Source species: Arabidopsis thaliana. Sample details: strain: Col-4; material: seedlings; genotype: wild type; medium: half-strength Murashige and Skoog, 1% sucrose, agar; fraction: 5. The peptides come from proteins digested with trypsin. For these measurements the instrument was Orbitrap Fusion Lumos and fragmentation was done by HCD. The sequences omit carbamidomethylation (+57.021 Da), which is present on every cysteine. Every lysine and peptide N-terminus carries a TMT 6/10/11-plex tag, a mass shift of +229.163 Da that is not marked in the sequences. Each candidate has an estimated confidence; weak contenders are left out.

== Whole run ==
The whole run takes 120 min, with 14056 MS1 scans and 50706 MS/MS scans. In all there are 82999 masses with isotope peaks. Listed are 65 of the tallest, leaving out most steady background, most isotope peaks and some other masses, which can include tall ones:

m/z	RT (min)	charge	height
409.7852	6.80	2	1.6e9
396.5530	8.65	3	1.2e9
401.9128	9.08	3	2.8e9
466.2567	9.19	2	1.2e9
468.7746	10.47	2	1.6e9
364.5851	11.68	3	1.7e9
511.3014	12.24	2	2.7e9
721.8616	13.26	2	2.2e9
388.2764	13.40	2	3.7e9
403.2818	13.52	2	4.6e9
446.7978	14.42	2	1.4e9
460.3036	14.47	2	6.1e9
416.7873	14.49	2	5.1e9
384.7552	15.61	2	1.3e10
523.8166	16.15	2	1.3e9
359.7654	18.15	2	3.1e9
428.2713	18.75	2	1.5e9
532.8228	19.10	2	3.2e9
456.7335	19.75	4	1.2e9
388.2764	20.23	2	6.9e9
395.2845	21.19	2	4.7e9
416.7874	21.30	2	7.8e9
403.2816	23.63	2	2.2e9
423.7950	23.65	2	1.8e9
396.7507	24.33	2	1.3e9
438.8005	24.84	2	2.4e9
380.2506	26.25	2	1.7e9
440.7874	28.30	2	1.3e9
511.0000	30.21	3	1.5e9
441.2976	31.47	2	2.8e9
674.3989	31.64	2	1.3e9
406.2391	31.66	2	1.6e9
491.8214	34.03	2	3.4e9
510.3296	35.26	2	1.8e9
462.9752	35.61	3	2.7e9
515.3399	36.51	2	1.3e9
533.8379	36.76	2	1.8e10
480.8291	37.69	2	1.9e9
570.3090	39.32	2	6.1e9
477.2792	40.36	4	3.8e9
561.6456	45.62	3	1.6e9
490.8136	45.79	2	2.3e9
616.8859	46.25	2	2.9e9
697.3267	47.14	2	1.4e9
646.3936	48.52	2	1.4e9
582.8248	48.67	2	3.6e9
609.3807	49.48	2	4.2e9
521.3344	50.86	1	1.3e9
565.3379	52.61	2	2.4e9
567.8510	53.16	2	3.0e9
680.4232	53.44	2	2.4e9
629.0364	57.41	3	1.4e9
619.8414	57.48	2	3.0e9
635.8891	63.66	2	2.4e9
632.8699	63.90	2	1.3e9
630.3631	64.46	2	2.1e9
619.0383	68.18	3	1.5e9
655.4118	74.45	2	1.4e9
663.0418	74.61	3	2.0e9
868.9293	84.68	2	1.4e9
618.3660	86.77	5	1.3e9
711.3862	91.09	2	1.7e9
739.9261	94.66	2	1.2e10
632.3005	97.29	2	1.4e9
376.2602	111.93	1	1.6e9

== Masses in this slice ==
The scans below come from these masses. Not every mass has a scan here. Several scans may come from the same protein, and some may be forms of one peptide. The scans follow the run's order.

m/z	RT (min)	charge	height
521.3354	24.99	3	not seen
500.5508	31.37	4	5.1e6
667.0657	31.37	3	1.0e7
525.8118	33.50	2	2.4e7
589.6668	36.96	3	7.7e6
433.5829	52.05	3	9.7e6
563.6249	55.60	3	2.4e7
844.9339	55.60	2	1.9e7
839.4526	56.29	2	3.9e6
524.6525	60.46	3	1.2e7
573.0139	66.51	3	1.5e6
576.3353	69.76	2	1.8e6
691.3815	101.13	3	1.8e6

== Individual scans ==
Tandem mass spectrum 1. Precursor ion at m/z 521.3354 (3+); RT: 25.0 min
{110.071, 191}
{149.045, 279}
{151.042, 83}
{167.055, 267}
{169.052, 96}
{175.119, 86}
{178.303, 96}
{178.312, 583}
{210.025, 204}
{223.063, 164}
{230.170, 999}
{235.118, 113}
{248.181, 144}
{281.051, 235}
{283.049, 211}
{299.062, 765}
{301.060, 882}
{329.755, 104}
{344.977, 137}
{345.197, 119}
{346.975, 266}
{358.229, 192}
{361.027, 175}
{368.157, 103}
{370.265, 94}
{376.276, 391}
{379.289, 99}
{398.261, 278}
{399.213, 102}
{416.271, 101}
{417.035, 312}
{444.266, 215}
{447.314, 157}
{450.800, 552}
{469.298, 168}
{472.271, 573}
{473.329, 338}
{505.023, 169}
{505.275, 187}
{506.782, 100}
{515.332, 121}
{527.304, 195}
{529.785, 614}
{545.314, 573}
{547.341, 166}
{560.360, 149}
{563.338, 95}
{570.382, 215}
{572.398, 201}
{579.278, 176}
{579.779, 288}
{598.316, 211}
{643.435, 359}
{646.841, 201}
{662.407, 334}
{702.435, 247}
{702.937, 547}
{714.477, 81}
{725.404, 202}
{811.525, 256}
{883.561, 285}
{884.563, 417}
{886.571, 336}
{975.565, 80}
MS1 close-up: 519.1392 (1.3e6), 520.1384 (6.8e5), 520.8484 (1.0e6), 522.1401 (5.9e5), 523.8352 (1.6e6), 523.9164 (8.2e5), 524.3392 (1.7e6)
Rank 1: KVVDQSAK (prob. 90%)
Fragment matches:
mz,ion
230.170,intact tag
376.276,y1
447.314,y2
450.800,b4²⁺
515.332,parent-H2O³⁺
662.407,y4
883.561,b4-NH3
975.565,y7

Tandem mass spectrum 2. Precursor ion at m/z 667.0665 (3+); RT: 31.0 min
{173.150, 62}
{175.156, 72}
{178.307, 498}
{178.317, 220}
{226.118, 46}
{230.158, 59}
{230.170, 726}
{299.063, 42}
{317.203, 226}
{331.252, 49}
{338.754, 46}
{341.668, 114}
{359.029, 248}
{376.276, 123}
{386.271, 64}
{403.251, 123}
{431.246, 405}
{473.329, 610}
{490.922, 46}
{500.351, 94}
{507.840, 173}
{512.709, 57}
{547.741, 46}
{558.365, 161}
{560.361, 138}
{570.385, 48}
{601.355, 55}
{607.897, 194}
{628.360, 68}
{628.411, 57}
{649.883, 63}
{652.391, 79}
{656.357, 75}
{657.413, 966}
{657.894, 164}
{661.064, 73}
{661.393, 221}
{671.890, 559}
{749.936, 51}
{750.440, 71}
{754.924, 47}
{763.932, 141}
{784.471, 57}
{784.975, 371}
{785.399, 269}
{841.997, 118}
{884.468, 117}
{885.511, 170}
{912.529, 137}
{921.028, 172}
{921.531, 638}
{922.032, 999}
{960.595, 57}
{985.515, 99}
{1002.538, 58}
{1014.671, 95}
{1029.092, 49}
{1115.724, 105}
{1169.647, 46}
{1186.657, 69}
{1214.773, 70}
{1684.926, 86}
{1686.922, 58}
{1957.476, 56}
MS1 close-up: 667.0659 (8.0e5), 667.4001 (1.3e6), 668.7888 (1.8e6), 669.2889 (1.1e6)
Rank 1: SNPQEVTKPSPK (prob. 99%)
Fragment matches:
mz,ion
226.118,int(PQ)
230.170,intact tag
317.203,b1
376.276,y1
403.251,a2
431.246,b2
473.329,y2
507.840,y5²⁺
558.365,y6²⁺
560.361,y3
607.897,y7²⁺
628.360,a4
656.357,b4
657.413,y4
661.064,parent-H2O³⁺
661.393,parent-NH3³⁺
671.890,b8²⁺
754.924,b10-H2O²⁺
763.932,b10²⁺
784.975,y10²⁺
785.399,b5
841.997,y11²⁺
884.468,b6
985.515,b7
1014.671,y5
1115.724,y6

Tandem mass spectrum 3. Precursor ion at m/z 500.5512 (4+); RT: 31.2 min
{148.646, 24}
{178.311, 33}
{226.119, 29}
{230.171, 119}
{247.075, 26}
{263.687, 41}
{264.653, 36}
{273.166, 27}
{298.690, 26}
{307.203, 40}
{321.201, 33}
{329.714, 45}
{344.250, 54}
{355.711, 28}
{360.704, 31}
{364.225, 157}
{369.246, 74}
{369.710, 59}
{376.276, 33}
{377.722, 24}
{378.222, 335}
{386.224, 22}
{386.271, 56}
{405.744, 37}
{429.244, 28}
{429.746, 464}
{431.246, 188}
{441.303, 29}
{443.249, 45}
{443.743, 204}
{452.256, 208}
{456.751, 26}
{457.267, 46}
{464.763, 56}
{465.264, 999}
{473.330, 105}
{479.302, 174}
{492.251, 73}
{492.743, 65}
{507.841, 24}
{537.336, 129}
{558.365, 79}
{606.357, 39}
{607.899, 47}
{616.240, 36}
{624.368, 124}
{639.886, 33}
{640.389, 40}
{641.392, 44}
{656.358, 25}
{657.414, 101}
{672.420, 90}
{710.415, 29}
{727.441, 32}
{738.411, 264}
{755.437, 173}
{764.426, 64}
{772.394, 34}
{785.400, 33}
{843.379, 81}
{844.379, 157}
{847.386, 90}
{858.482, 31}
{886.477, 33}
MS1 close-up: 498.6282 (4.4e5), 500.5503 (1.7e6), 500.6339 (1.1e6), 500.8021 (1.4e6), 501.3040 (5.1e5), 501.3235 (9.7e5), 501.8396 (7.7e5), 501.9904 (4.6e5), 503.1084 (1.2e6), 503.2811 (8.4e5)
Same neutral mass as scan 2, in a different charge state and at about the same time. Shared peaks include that scan's b4, b5, y1, y2, y4, y5²⁺, y6²⁺ and y7²⁺.
Rank 1: SNPQEVTKPSPK (prob. 90%)
Fragment matches:
mz,ion
230.171,intact tag
376.276,y1
431.246,b2
473.330,y2
507.841,y5²⁺
558.365,y6²⁺
607.899,y7²⁺
640.389,y4-NH3
656.358,b4
657.414,y4
672.420,y8²⁺
727.441,y9-H2O²⁺
785.400,b5

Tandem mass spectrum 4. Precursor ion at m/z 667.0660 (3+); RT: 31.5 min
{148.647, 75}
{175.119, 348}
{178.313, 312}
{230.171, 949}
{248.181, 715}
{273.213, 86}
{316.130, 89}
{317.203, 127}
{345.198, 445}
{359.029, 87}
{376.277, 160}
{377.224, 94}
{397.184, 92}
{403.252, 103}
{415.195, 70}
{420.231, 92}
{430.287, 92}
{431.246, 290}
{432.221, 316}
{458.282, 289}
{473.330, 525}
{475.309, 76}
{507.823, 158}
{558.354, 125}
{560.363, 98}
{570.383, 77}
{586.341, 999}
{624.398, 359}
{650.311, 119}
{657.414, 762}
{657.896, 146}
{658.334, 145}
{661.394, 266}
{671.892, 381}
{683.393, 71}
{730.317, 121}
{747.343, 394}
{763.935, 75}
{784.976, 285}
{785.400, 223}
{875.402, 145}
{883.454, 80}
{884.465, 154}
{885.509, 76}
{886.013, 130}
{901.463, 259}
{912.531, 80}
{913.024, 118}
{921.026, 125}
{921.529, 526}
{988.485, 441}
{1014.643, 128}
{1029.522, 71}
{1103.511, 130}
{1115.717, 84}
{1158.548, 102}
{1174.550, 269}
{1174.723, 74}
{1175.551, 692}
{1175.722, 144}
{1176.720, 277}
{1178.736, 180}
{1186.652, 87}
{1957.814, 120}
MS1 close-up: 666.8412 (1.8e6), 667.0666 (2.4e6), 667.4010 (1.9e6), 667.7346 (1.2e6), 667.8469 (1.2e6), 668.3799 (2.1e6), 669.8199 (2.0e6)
The same neutral mass as scan 3, in a different charge state and at about the same time. Shared peaks include scan 3's b2, b5, y1, y2 and y4.
Rank 1: SNPQEVTKPSPK (prob. 99%)
Fragment matches:
mz,ion
230.171,intact tag
317.203,b1
376.277,y1
403.252,a2
431.246,b2
473.330,y2
560.363,y3
657.414,y4
661.394,parent-NH3³⁺
671.892,b8²⁺
763.935,b10²⁺
784.976,y10²⁺
785.400,b5
884.465,b6
1115.717,y6

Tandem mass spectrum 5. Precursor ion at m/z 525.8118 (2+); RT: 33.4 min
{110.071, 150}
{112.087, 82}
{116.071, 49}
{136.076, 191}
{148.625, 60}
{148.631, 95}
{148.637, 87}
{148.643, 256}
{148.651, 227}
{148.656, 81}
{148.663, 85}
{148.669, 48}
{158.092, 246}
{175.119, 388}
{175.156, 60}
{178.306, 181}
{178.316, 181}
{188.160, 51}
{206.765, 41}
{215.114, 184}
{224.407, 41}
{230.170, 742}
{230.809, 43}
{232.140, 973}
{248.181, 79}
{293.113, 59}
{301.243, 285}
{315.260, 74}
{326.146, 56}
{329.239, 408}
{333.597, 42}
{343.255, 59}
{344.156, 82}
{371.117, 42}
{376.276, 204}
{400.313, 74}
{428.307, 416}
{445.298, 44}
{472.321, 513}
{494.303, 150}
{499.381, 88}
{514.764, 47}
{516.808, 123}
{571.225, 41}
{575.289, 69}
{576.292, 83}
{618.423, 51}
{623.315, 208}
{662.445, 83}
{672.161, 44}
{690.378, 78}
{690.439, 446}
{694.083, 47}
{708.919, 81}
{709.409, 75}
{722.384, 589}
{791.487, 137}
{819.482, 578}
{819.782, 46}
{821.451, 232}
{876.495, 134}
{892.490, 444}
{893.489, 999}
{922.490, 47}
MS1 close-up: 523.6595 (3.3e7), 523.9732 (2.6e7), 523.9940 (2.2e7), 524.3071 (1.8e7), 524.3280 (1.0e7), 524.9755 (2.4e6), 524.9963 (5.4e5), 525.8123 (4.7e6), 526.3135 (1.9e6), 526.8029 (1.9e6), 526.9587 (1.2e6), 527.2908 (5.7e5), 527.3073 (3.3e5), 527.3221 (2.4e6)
Rank 1: VVVYEGR (prob. 90%)
Fragment matches:
mz,ion
112.087,imm R-NH3
136.076,imm Y
158.092,y1-NH3
175.119,y1
215.114,y2-NH3
230.170,intact tag
232.140,y2
293.113,int(YE)
301.243,a1
329.239,b1
344.156,y3-NH3
400.313,a2
428.307,b2
499.381,a3
516.808,parent-H2O²⁺
623.315,y5
662.445,a4
690.439,b4
722.384,y6
791.487,a5
819.482,b5

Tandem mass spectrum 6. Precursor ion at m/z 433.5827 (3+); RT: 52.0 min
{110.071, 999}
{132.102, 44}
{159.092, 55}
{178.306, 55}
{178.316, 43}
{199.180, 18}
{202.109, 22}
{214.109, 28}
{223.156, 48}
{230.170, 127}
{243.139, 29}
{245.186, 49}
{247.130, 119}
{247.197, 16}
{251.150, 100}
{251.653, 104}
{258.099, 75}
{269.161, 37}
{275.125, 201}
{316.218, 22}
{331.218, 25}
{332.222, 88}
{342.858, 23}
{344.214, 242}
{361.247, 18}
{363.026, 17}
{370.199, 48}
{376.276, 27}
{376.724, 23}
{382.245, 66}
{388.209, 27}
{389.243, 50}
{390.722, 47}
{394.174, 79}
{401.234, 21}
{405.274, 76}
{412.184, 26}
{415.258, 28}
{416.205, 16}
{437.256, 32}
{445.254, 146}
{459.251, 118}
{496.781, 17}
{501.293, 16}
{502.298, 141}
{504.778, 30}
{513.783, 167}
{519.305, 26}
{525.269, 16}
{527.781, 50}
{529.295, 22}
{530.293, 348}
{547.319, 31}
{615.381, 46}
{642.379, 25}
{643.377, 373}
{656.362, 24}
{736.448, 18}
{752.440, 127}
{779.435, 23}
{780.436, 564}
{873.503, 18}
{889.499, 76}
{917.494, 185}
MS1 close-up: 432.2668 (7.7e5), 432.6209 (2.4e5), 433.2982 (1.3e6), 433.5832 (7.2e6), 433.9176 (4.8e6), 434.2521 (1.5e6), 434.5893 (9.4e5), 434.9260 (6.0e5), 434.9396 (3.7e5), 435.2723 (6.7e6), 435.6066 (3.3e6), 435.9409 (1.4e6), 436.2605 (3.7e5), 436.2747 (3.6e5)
Rank 1: NWLHHHLI (prob. 99%)
Fragment matches:
mz,ion
110.071,imm H
132.102,y1
159.092,imm W
223.156,int(LH-CO)
230.170,intact tag
245.186,y2
247.130,int(HH-CO)
251.150,int(LH)
275.125,int(HH)
316.218,a1
344.214,b1
382.245,y3
388.209,int(LHH)
390.722,b4²⁺
412.184,int(HHH)
459.251,b5²⁺
501.293,y4-H2O
502.298,a2
519.305,y4
525.269,int(LHHH)
527.781,b6²⁺
530.293,b2
615.381,a3
643.377,b3
656.362,y5
752.440,a4
780.436,b4
889.499,a5
917.494,b5

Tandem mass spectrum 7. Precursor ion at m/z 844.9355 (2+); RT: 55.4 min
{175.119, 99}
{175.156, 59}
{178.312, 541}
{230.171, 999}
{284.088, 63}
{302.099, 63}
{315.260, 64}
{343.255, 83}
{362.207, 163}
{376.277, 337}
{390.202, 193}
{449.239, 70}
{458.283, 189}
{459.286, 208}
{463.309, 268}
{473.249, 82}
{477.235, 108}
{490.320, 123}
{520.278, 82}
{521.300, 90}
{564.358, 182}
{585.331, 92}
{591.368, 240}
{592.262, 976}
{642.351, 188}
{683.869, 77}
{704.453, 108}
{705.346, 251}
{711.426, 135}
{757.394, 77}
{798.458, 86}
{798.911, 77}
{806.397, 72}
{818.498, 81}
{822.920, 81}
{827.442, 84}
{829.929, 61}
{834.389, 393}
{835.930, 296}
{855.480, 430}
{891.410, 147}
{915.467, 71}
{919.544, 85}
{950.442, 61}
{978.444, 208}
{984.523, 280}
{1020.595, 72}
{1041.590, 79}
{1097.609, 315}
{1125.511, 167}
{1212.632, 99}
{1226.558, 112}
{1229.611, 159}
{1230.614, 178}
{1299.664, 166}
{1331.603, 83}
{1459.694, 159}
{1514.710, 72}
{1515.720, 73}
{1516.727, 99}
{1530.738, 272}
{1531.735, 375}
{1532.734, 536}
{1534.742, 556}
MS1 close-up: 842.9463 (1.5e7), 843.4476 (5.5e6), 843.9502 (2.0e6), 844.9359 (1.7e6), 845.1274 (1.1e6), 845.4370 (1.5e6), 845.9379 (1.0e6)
Rank 1: CSDIEGSFTSK (prob. 99%)
Fragment matches:
mz,ion
230.171,intact tag
362.207,a1
376.277,y1
390.202,b1
449.239,a2
463.309,y2
477.235,b2
564.358,y3
592.262,b3
705.346,b4
711.426,y4
798.458,y5
806.397,a5
834.389,b5
835.930,parent-H2O²⁺
855.480,y6
891.410,b6
950.442,a7
978.444,b7
984.523,y7
1097.609,y8
1125.511,b8
1212.632,y9
1226.558,b9
1299.664,y10

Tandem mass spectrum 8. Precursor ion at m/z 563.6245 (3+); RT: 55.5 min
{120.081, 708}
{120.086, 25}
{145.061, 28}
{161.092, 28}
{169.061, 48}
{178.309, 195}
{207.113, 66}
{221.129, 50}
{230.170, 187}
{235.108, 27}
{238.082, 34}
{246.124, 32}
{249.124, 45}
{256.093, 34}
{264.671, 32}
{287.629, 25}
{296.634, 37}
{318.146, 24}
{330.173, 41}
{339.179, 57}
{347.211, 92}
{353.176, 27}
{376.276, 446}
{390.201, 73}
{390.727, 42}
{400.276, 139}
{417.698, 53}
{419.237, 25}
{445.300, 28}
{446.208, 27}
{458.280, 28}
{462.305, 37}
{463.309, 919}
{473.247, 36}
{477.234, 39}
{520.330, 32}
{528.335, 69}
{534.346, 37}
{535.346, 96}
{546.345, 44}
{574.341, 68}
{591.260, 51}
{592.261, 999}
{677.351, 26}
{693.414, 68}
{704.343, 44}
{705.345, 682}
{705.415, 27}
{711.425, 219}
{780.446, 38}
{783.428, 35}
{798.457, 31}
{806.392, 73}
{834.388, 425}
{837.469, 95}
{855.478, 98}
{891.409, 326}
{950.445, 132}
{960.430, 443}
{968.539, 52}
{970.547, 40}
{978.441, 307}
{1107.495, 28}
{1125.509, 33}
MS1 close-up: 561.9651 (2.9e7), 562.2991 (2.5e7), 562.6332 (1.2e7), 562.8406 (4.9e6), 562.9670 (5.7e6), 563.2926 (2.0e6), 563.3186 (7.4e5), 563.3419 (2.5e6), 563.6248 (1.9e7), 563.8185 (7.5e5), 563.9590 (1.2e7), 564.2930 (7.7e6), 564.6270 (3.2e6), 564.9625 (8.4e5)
The same neutral mass as scan 7, in a different charge state and at about the same time. The peaks in common include scan 7's b6, b7, b8, y1, y2, y4, y5 and y6.
Rank 1: CSDIEGSFTSK (prob. 99%)
Fragment matches:
mz,ion
120.081,imm F
145.061,int(GS)
207.113,int(SF-CO)
221.129,int(FT-CO)
230.170,intact tag
235.108,int(SF)
249.124,int(FT)
347.211,y4-H2O²⁺
376.276,y1
390.201,b1
390.727,y5-H2O²⁺
419.237,y6-H2O²⁺
445.300,y2-H2O
463.309,y2
477.234,b2
546.345,y3-H2O
592.261,b3
677.351,a4
693.414,y4-H2O
705.345,b4
711.425,y4
780.446,y5-H2O
798.457,y5
806.392,a5
834.388,b5
837.469,y6-H2O
855.478,y6
891.409,b6
950.445,a7
960.430,b7-H2O
978.441,b7
1107.495,b8-H2O
1125.509,b8

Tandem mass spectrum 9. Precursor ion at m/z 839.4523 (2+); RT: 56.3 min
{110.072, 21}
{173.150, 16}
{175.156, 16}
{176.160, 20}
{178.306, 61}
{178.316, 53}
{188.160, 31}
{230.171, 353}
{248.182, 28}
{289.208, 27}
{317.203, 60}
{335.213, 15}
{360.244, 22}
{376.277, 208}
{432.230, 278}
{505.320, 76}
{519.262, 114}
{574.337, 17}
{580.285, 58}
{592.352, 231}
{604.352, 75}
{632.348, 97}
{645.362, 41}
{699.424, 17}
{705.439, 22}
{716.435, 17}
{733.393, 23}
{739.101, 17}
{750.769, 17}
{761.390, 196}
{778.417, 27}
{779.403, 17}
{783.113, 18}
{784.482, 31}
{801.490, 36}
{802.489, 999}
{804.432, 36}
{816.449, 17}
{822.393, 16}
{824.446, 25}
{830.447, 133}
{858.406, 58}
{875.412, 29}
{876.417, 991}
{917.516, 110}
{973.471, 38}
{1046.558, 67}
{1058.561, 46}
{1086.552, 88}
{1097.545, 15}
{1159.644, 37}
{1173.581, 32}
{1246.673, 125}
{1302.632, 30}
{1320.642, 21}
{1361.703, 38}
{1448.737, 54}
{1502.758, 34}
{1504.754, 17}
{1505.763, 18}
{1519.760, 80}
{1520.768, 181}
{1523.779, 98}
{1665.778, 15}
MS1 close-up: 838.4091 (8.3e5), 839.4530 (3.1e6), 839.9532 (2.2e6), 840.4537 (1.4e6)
Rank 1: SDSLEDPISEK (prob. 99%)
Fragment matches:
mz,ion
230.171,intact tag
289.208,a1
317.203,b1
376.277,y1
432.230,b2
505.320,y2
519.262,b3
574.337,y3-H2O
592.352,y3
604.352,a4
632.348,b4
705.439,y4
733.393,a5
761.390,b5
784.482,y5-H2O
802.489,y5
830.447,parent-H2O²⁺
858.406,b6-H2O
876.417,b6
917.516,y6
973.471,b7
1046.558,y7
1058.561,a8
1086.552,b8
1159.644,y8
1173.581,b9
1246.673,y9
1302.632,b10
1361.703,y10

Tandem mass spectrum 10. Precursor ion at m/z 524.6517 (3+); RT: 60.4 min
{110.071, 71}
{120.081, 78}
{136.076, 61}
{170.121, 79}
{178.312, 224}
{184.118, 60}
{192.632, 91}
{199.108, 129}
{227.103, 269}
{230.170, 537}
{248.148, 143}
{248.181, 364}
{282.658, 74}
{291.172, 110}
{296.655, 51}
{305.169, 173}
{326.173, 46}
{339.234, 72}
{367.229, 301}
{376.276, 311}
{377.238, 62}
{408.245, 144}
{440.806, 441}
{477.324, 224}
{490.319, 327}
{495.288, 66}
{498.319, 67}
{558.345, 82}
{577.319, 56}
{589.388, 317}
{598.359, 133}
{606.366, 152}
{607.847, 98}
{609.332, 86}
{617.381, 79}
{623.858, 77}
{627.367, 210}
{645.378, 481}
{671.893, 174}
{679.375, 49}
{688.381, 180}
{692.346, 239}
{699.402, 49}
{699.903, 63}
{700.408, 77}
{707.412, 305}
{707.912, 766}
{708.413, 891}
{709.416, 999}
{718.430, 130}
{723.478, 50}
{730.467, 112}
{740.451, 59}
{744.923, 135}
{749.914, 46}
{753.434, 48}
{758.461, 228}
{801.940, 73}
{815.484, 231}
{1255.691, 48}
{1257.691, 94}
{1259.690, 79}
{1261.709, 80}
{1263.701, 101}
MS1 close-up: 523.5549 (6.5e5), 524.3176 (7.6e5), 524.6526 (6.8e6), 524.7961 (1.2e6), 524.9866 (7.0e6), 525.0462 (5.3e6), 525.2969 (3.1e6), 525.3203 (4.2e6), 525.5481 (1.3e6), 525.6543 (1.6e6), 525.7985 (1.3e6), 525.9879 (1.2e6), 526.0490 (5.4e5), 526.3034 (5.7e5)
Rank 1: FAEDFKK (prob. 90%)
Fragment matches:
mz,ion
120.081,imm F
230.170,intact tag
376.276,y1
377.238,b1
440.806,y3²⁺
498.319,y4²⁺
577.319,b3
598.359,y6²⁺
692.346,b4
Probable co-eluting peptide: LQSSIPEVNK/3 at m/z 524.99, with y2 490.319, b3 558.345, y3 589.388, b4 645.378, y4 718.430, b5 758.461, y5 815.484

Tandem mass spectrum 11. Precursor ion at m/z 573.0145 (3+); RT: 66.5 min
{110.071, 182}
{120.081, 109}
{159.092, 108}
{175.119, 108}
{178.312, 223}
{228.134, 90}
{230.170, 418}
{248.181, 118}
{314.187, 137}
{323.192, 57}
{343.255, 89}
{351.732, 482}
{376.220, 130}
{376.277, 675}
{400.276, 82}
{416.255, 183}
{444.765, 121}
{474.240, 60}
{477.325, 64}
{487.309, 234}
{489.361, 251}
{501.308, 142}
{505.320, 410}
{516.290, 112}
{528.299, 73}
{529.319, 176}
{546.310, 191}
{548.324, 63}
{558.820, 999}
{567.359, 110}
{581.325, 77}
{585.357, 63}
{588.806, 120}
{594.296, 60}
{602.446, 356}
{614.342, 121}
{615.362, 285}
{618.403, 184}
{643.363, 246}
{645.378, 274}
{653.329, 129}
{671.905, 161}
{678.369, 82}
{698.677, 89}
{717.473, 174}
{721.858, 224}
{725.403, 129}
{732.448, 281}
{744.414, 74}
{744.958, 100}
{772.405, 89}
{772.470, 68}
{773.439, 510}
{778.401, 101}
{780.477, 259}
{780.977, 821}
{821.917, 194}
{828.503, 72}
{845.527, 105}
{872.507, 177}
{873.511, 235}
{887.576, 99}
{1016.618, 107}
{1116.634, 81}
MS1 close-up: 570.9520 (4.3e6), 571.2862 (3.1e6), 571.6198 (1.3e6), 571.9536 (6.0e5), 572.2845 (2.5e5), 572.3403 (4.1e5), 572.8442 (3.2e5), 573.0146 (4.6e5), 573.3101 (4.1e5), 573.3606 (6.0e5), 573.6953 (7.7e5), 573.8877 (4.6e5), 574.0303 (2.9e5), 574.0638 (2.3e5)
Rank 1: QSTVQVLNIEK (prob. 99%)
Fragment matches:
mz,ion
230.170,intact tag
376.277,y1
487.309,y2-H2O
505.320,y2
528.299,b3-H2O
546.310,b3
618.403,y3
645.378,b4
732.448,y4
773.439,b5
828.503,y5-NH3
845.527,y5
872.507,b6
Probable co-eluting peptide: KDEGIDLLK/3 at m/z 573.36, with y2 489.361, y3 602.446, y4 717.473, y6 887.576, y7 1016.618, b6 1116.634

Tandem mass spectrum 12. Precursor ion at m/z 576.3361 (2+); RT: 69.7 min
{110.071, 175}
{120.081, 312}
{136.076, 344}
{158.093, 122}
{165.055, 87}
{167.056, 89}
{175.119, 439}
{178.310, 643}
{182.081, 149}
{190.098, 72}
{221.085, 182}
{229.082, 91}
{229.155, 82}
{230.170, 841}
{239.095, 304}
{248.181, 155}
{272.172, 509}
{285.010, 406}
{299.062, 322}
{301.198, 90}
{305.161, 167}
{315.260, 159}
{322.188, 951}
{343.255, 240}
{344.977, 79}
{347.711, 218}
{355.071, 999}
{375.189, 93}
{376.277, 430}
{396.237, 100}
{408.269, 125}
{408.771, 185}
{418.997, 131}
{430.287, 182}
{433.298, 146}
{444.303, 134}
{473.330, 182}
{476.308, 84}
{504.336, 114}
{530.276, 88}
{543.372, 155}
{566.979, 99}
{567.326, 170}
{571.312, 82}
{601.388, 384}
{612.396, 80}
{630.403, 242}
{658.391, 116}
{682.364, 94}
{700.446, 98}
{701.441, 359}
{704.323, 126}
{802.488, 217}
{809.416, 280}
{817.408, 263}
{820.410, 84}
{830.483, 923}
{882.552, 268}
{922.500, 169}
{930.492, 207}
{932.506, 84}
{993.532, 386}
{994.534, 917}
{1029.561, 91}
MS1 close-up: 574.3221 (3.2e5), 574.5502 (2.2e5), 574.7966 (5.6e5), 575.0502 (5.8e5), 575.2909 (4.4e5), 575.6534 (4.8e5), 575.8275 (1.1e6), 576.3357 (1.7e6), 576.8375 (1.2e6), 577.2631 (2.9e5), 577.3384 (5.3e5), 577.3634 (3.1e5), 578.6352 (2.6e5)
Rank 1: LSLSAEFR (prob. 99%)
Fragment matches:
mz,ion
120.081,imm F
158.093,y1-NH3
175.119,y1
230.170,intact tag
305.161,y2-NH3
315.260,a1
322.188,y2
343.255,b1
430.287,b2
543.372,b3
567.326,parent-H2O²⁺
612.396,b4-H2O
630.403,b4
701.441,b5
802.488,a6
809.416,y7
830.483,b6

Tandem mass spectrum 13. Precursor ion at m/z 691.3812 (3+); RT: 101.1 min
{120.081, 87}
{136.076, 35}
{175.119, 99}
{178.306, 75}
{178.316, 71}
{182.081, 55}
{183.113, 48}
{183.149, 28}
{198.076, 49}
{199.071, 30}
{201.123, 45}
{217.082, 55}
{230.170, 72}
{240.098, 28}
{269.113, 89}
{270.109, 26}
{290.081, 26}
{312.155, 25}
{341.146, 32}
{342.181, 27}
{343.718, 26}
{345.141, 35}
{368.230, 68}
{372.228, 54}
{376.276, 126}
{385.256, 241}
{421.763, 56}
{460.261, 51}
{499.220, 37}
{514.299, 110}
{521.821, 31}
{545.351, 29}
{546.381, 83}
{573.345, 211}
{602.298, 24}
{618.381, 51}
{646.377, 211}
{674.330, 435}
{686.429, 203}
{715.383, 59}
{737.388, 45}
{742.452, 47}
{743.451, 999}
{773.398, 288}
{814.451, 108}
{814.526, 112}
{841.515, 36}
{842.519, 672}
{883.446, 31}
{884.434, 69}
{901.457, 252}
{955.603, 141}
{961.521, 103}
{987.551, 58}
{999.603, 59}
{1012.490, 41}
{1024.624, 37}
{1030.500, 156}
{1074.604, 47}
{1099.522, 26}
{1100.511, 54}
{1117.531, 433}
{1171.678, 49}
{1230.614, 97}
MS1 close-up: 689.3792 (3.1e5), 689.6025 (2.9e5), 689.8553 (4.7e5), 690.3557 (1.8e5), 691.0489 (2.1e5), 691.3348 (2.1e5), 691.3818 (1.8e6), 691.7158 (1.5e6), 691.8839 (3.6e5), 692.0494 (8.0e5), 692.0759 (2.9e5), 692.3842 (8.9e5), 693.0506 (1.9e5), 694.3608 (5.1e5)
Rank 1: ETLLGVLSEQVCEPIR (prob. 99%)
Fragment matches:
mz,ion
175.119,y1
183.113,int(LS-H2O)
199.071,int(SE-H2O)
201.123,int(LS)
217.082,int(SE)
230.170,intact tag
290.081,int(CE)
345.141,int(SEQ)
368.230,y3-NH3
385.256,y3
460.261,b2
514.299,y4
545.351,a3
573.345,b3
674.330,y5
686.429,b4
743.451,b5
773.398,y6
814.526,a6
842.519,b6
883.446,y7-H2O
884.434,y7-NH3
901.457,y7
955.603,b7
1012.490,y8-H2O
1024.624,b8-H2O
1030.500,y8
1099.522,y9-H2O
1100.511,y9-NH3
1117.531,y9
1171.678,b9
1230.614,y10
Probable co-eluting peptide: EENLVFLPGDALGLK/3 at m/z 691.74, with y1 376.276, y3 546.381, b3 602.298, b4 715.383, b5 814.451, b6 961.521, y8 999.603, b7 1074.604

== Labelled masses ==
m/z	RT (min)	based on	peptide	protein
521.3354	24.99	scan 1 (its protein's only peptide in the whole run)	KVVDQSAK	TADA (rests on one peptide)
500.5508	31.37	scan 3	SNPQEVTKPSPK	SH3P1
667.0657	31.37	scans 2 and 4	SNPQEVTKPSPK	SH3P1
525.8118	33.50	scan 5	VVVYEGR	Carboxymethylenebutenolidase homolog (F4HYC8)
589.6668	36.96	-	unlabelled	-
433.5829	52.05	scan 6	NWLHHHLI	Carboxymethylenebutenolidase homolog (F4HYC8)
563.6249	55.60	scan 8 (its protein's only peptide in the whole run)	CSDIEGSFTSK	CRRSP38 (rests on one peptide)
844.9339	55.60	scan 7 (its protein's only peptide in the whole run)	CSDIEGSFTSK	CRRSP38 (rests on one peptide)
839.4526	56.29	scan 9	SDSLEDPISEK	GAUT7
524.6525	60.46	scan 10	FAEDFKK	SH3P1
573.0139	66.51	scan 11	QSTVQVLNIEK	GAUT7
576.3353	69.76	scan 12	LSLSAEFR	GAUT7
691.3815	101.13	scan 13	ETLLGVLSEQVCEPIR	SH3P1

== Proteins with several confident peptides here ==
- Scans 2, 3, 4, 10 and 13: 3 peptides of SH3 domain-containing protein 1 (SH3P1, Q9C865). These scans cover residues 85-91, 122-137 and 309-320 of its 439 residues.
- Scans 5 and 6: 2 peptides of Carboxymethylenebutenolidase homolog (At1g35420, F4HYC8). These scans cover residues 276-282 and 308-315 of its 315 residues.
- Scans 9, 11 and 12: 3 peptides of Probable galacturonosyltransferase 7 (GAUT7, Q9ZVI7). These scans cover residues 309-319, 380-390 and 400-407 of its 619 residues.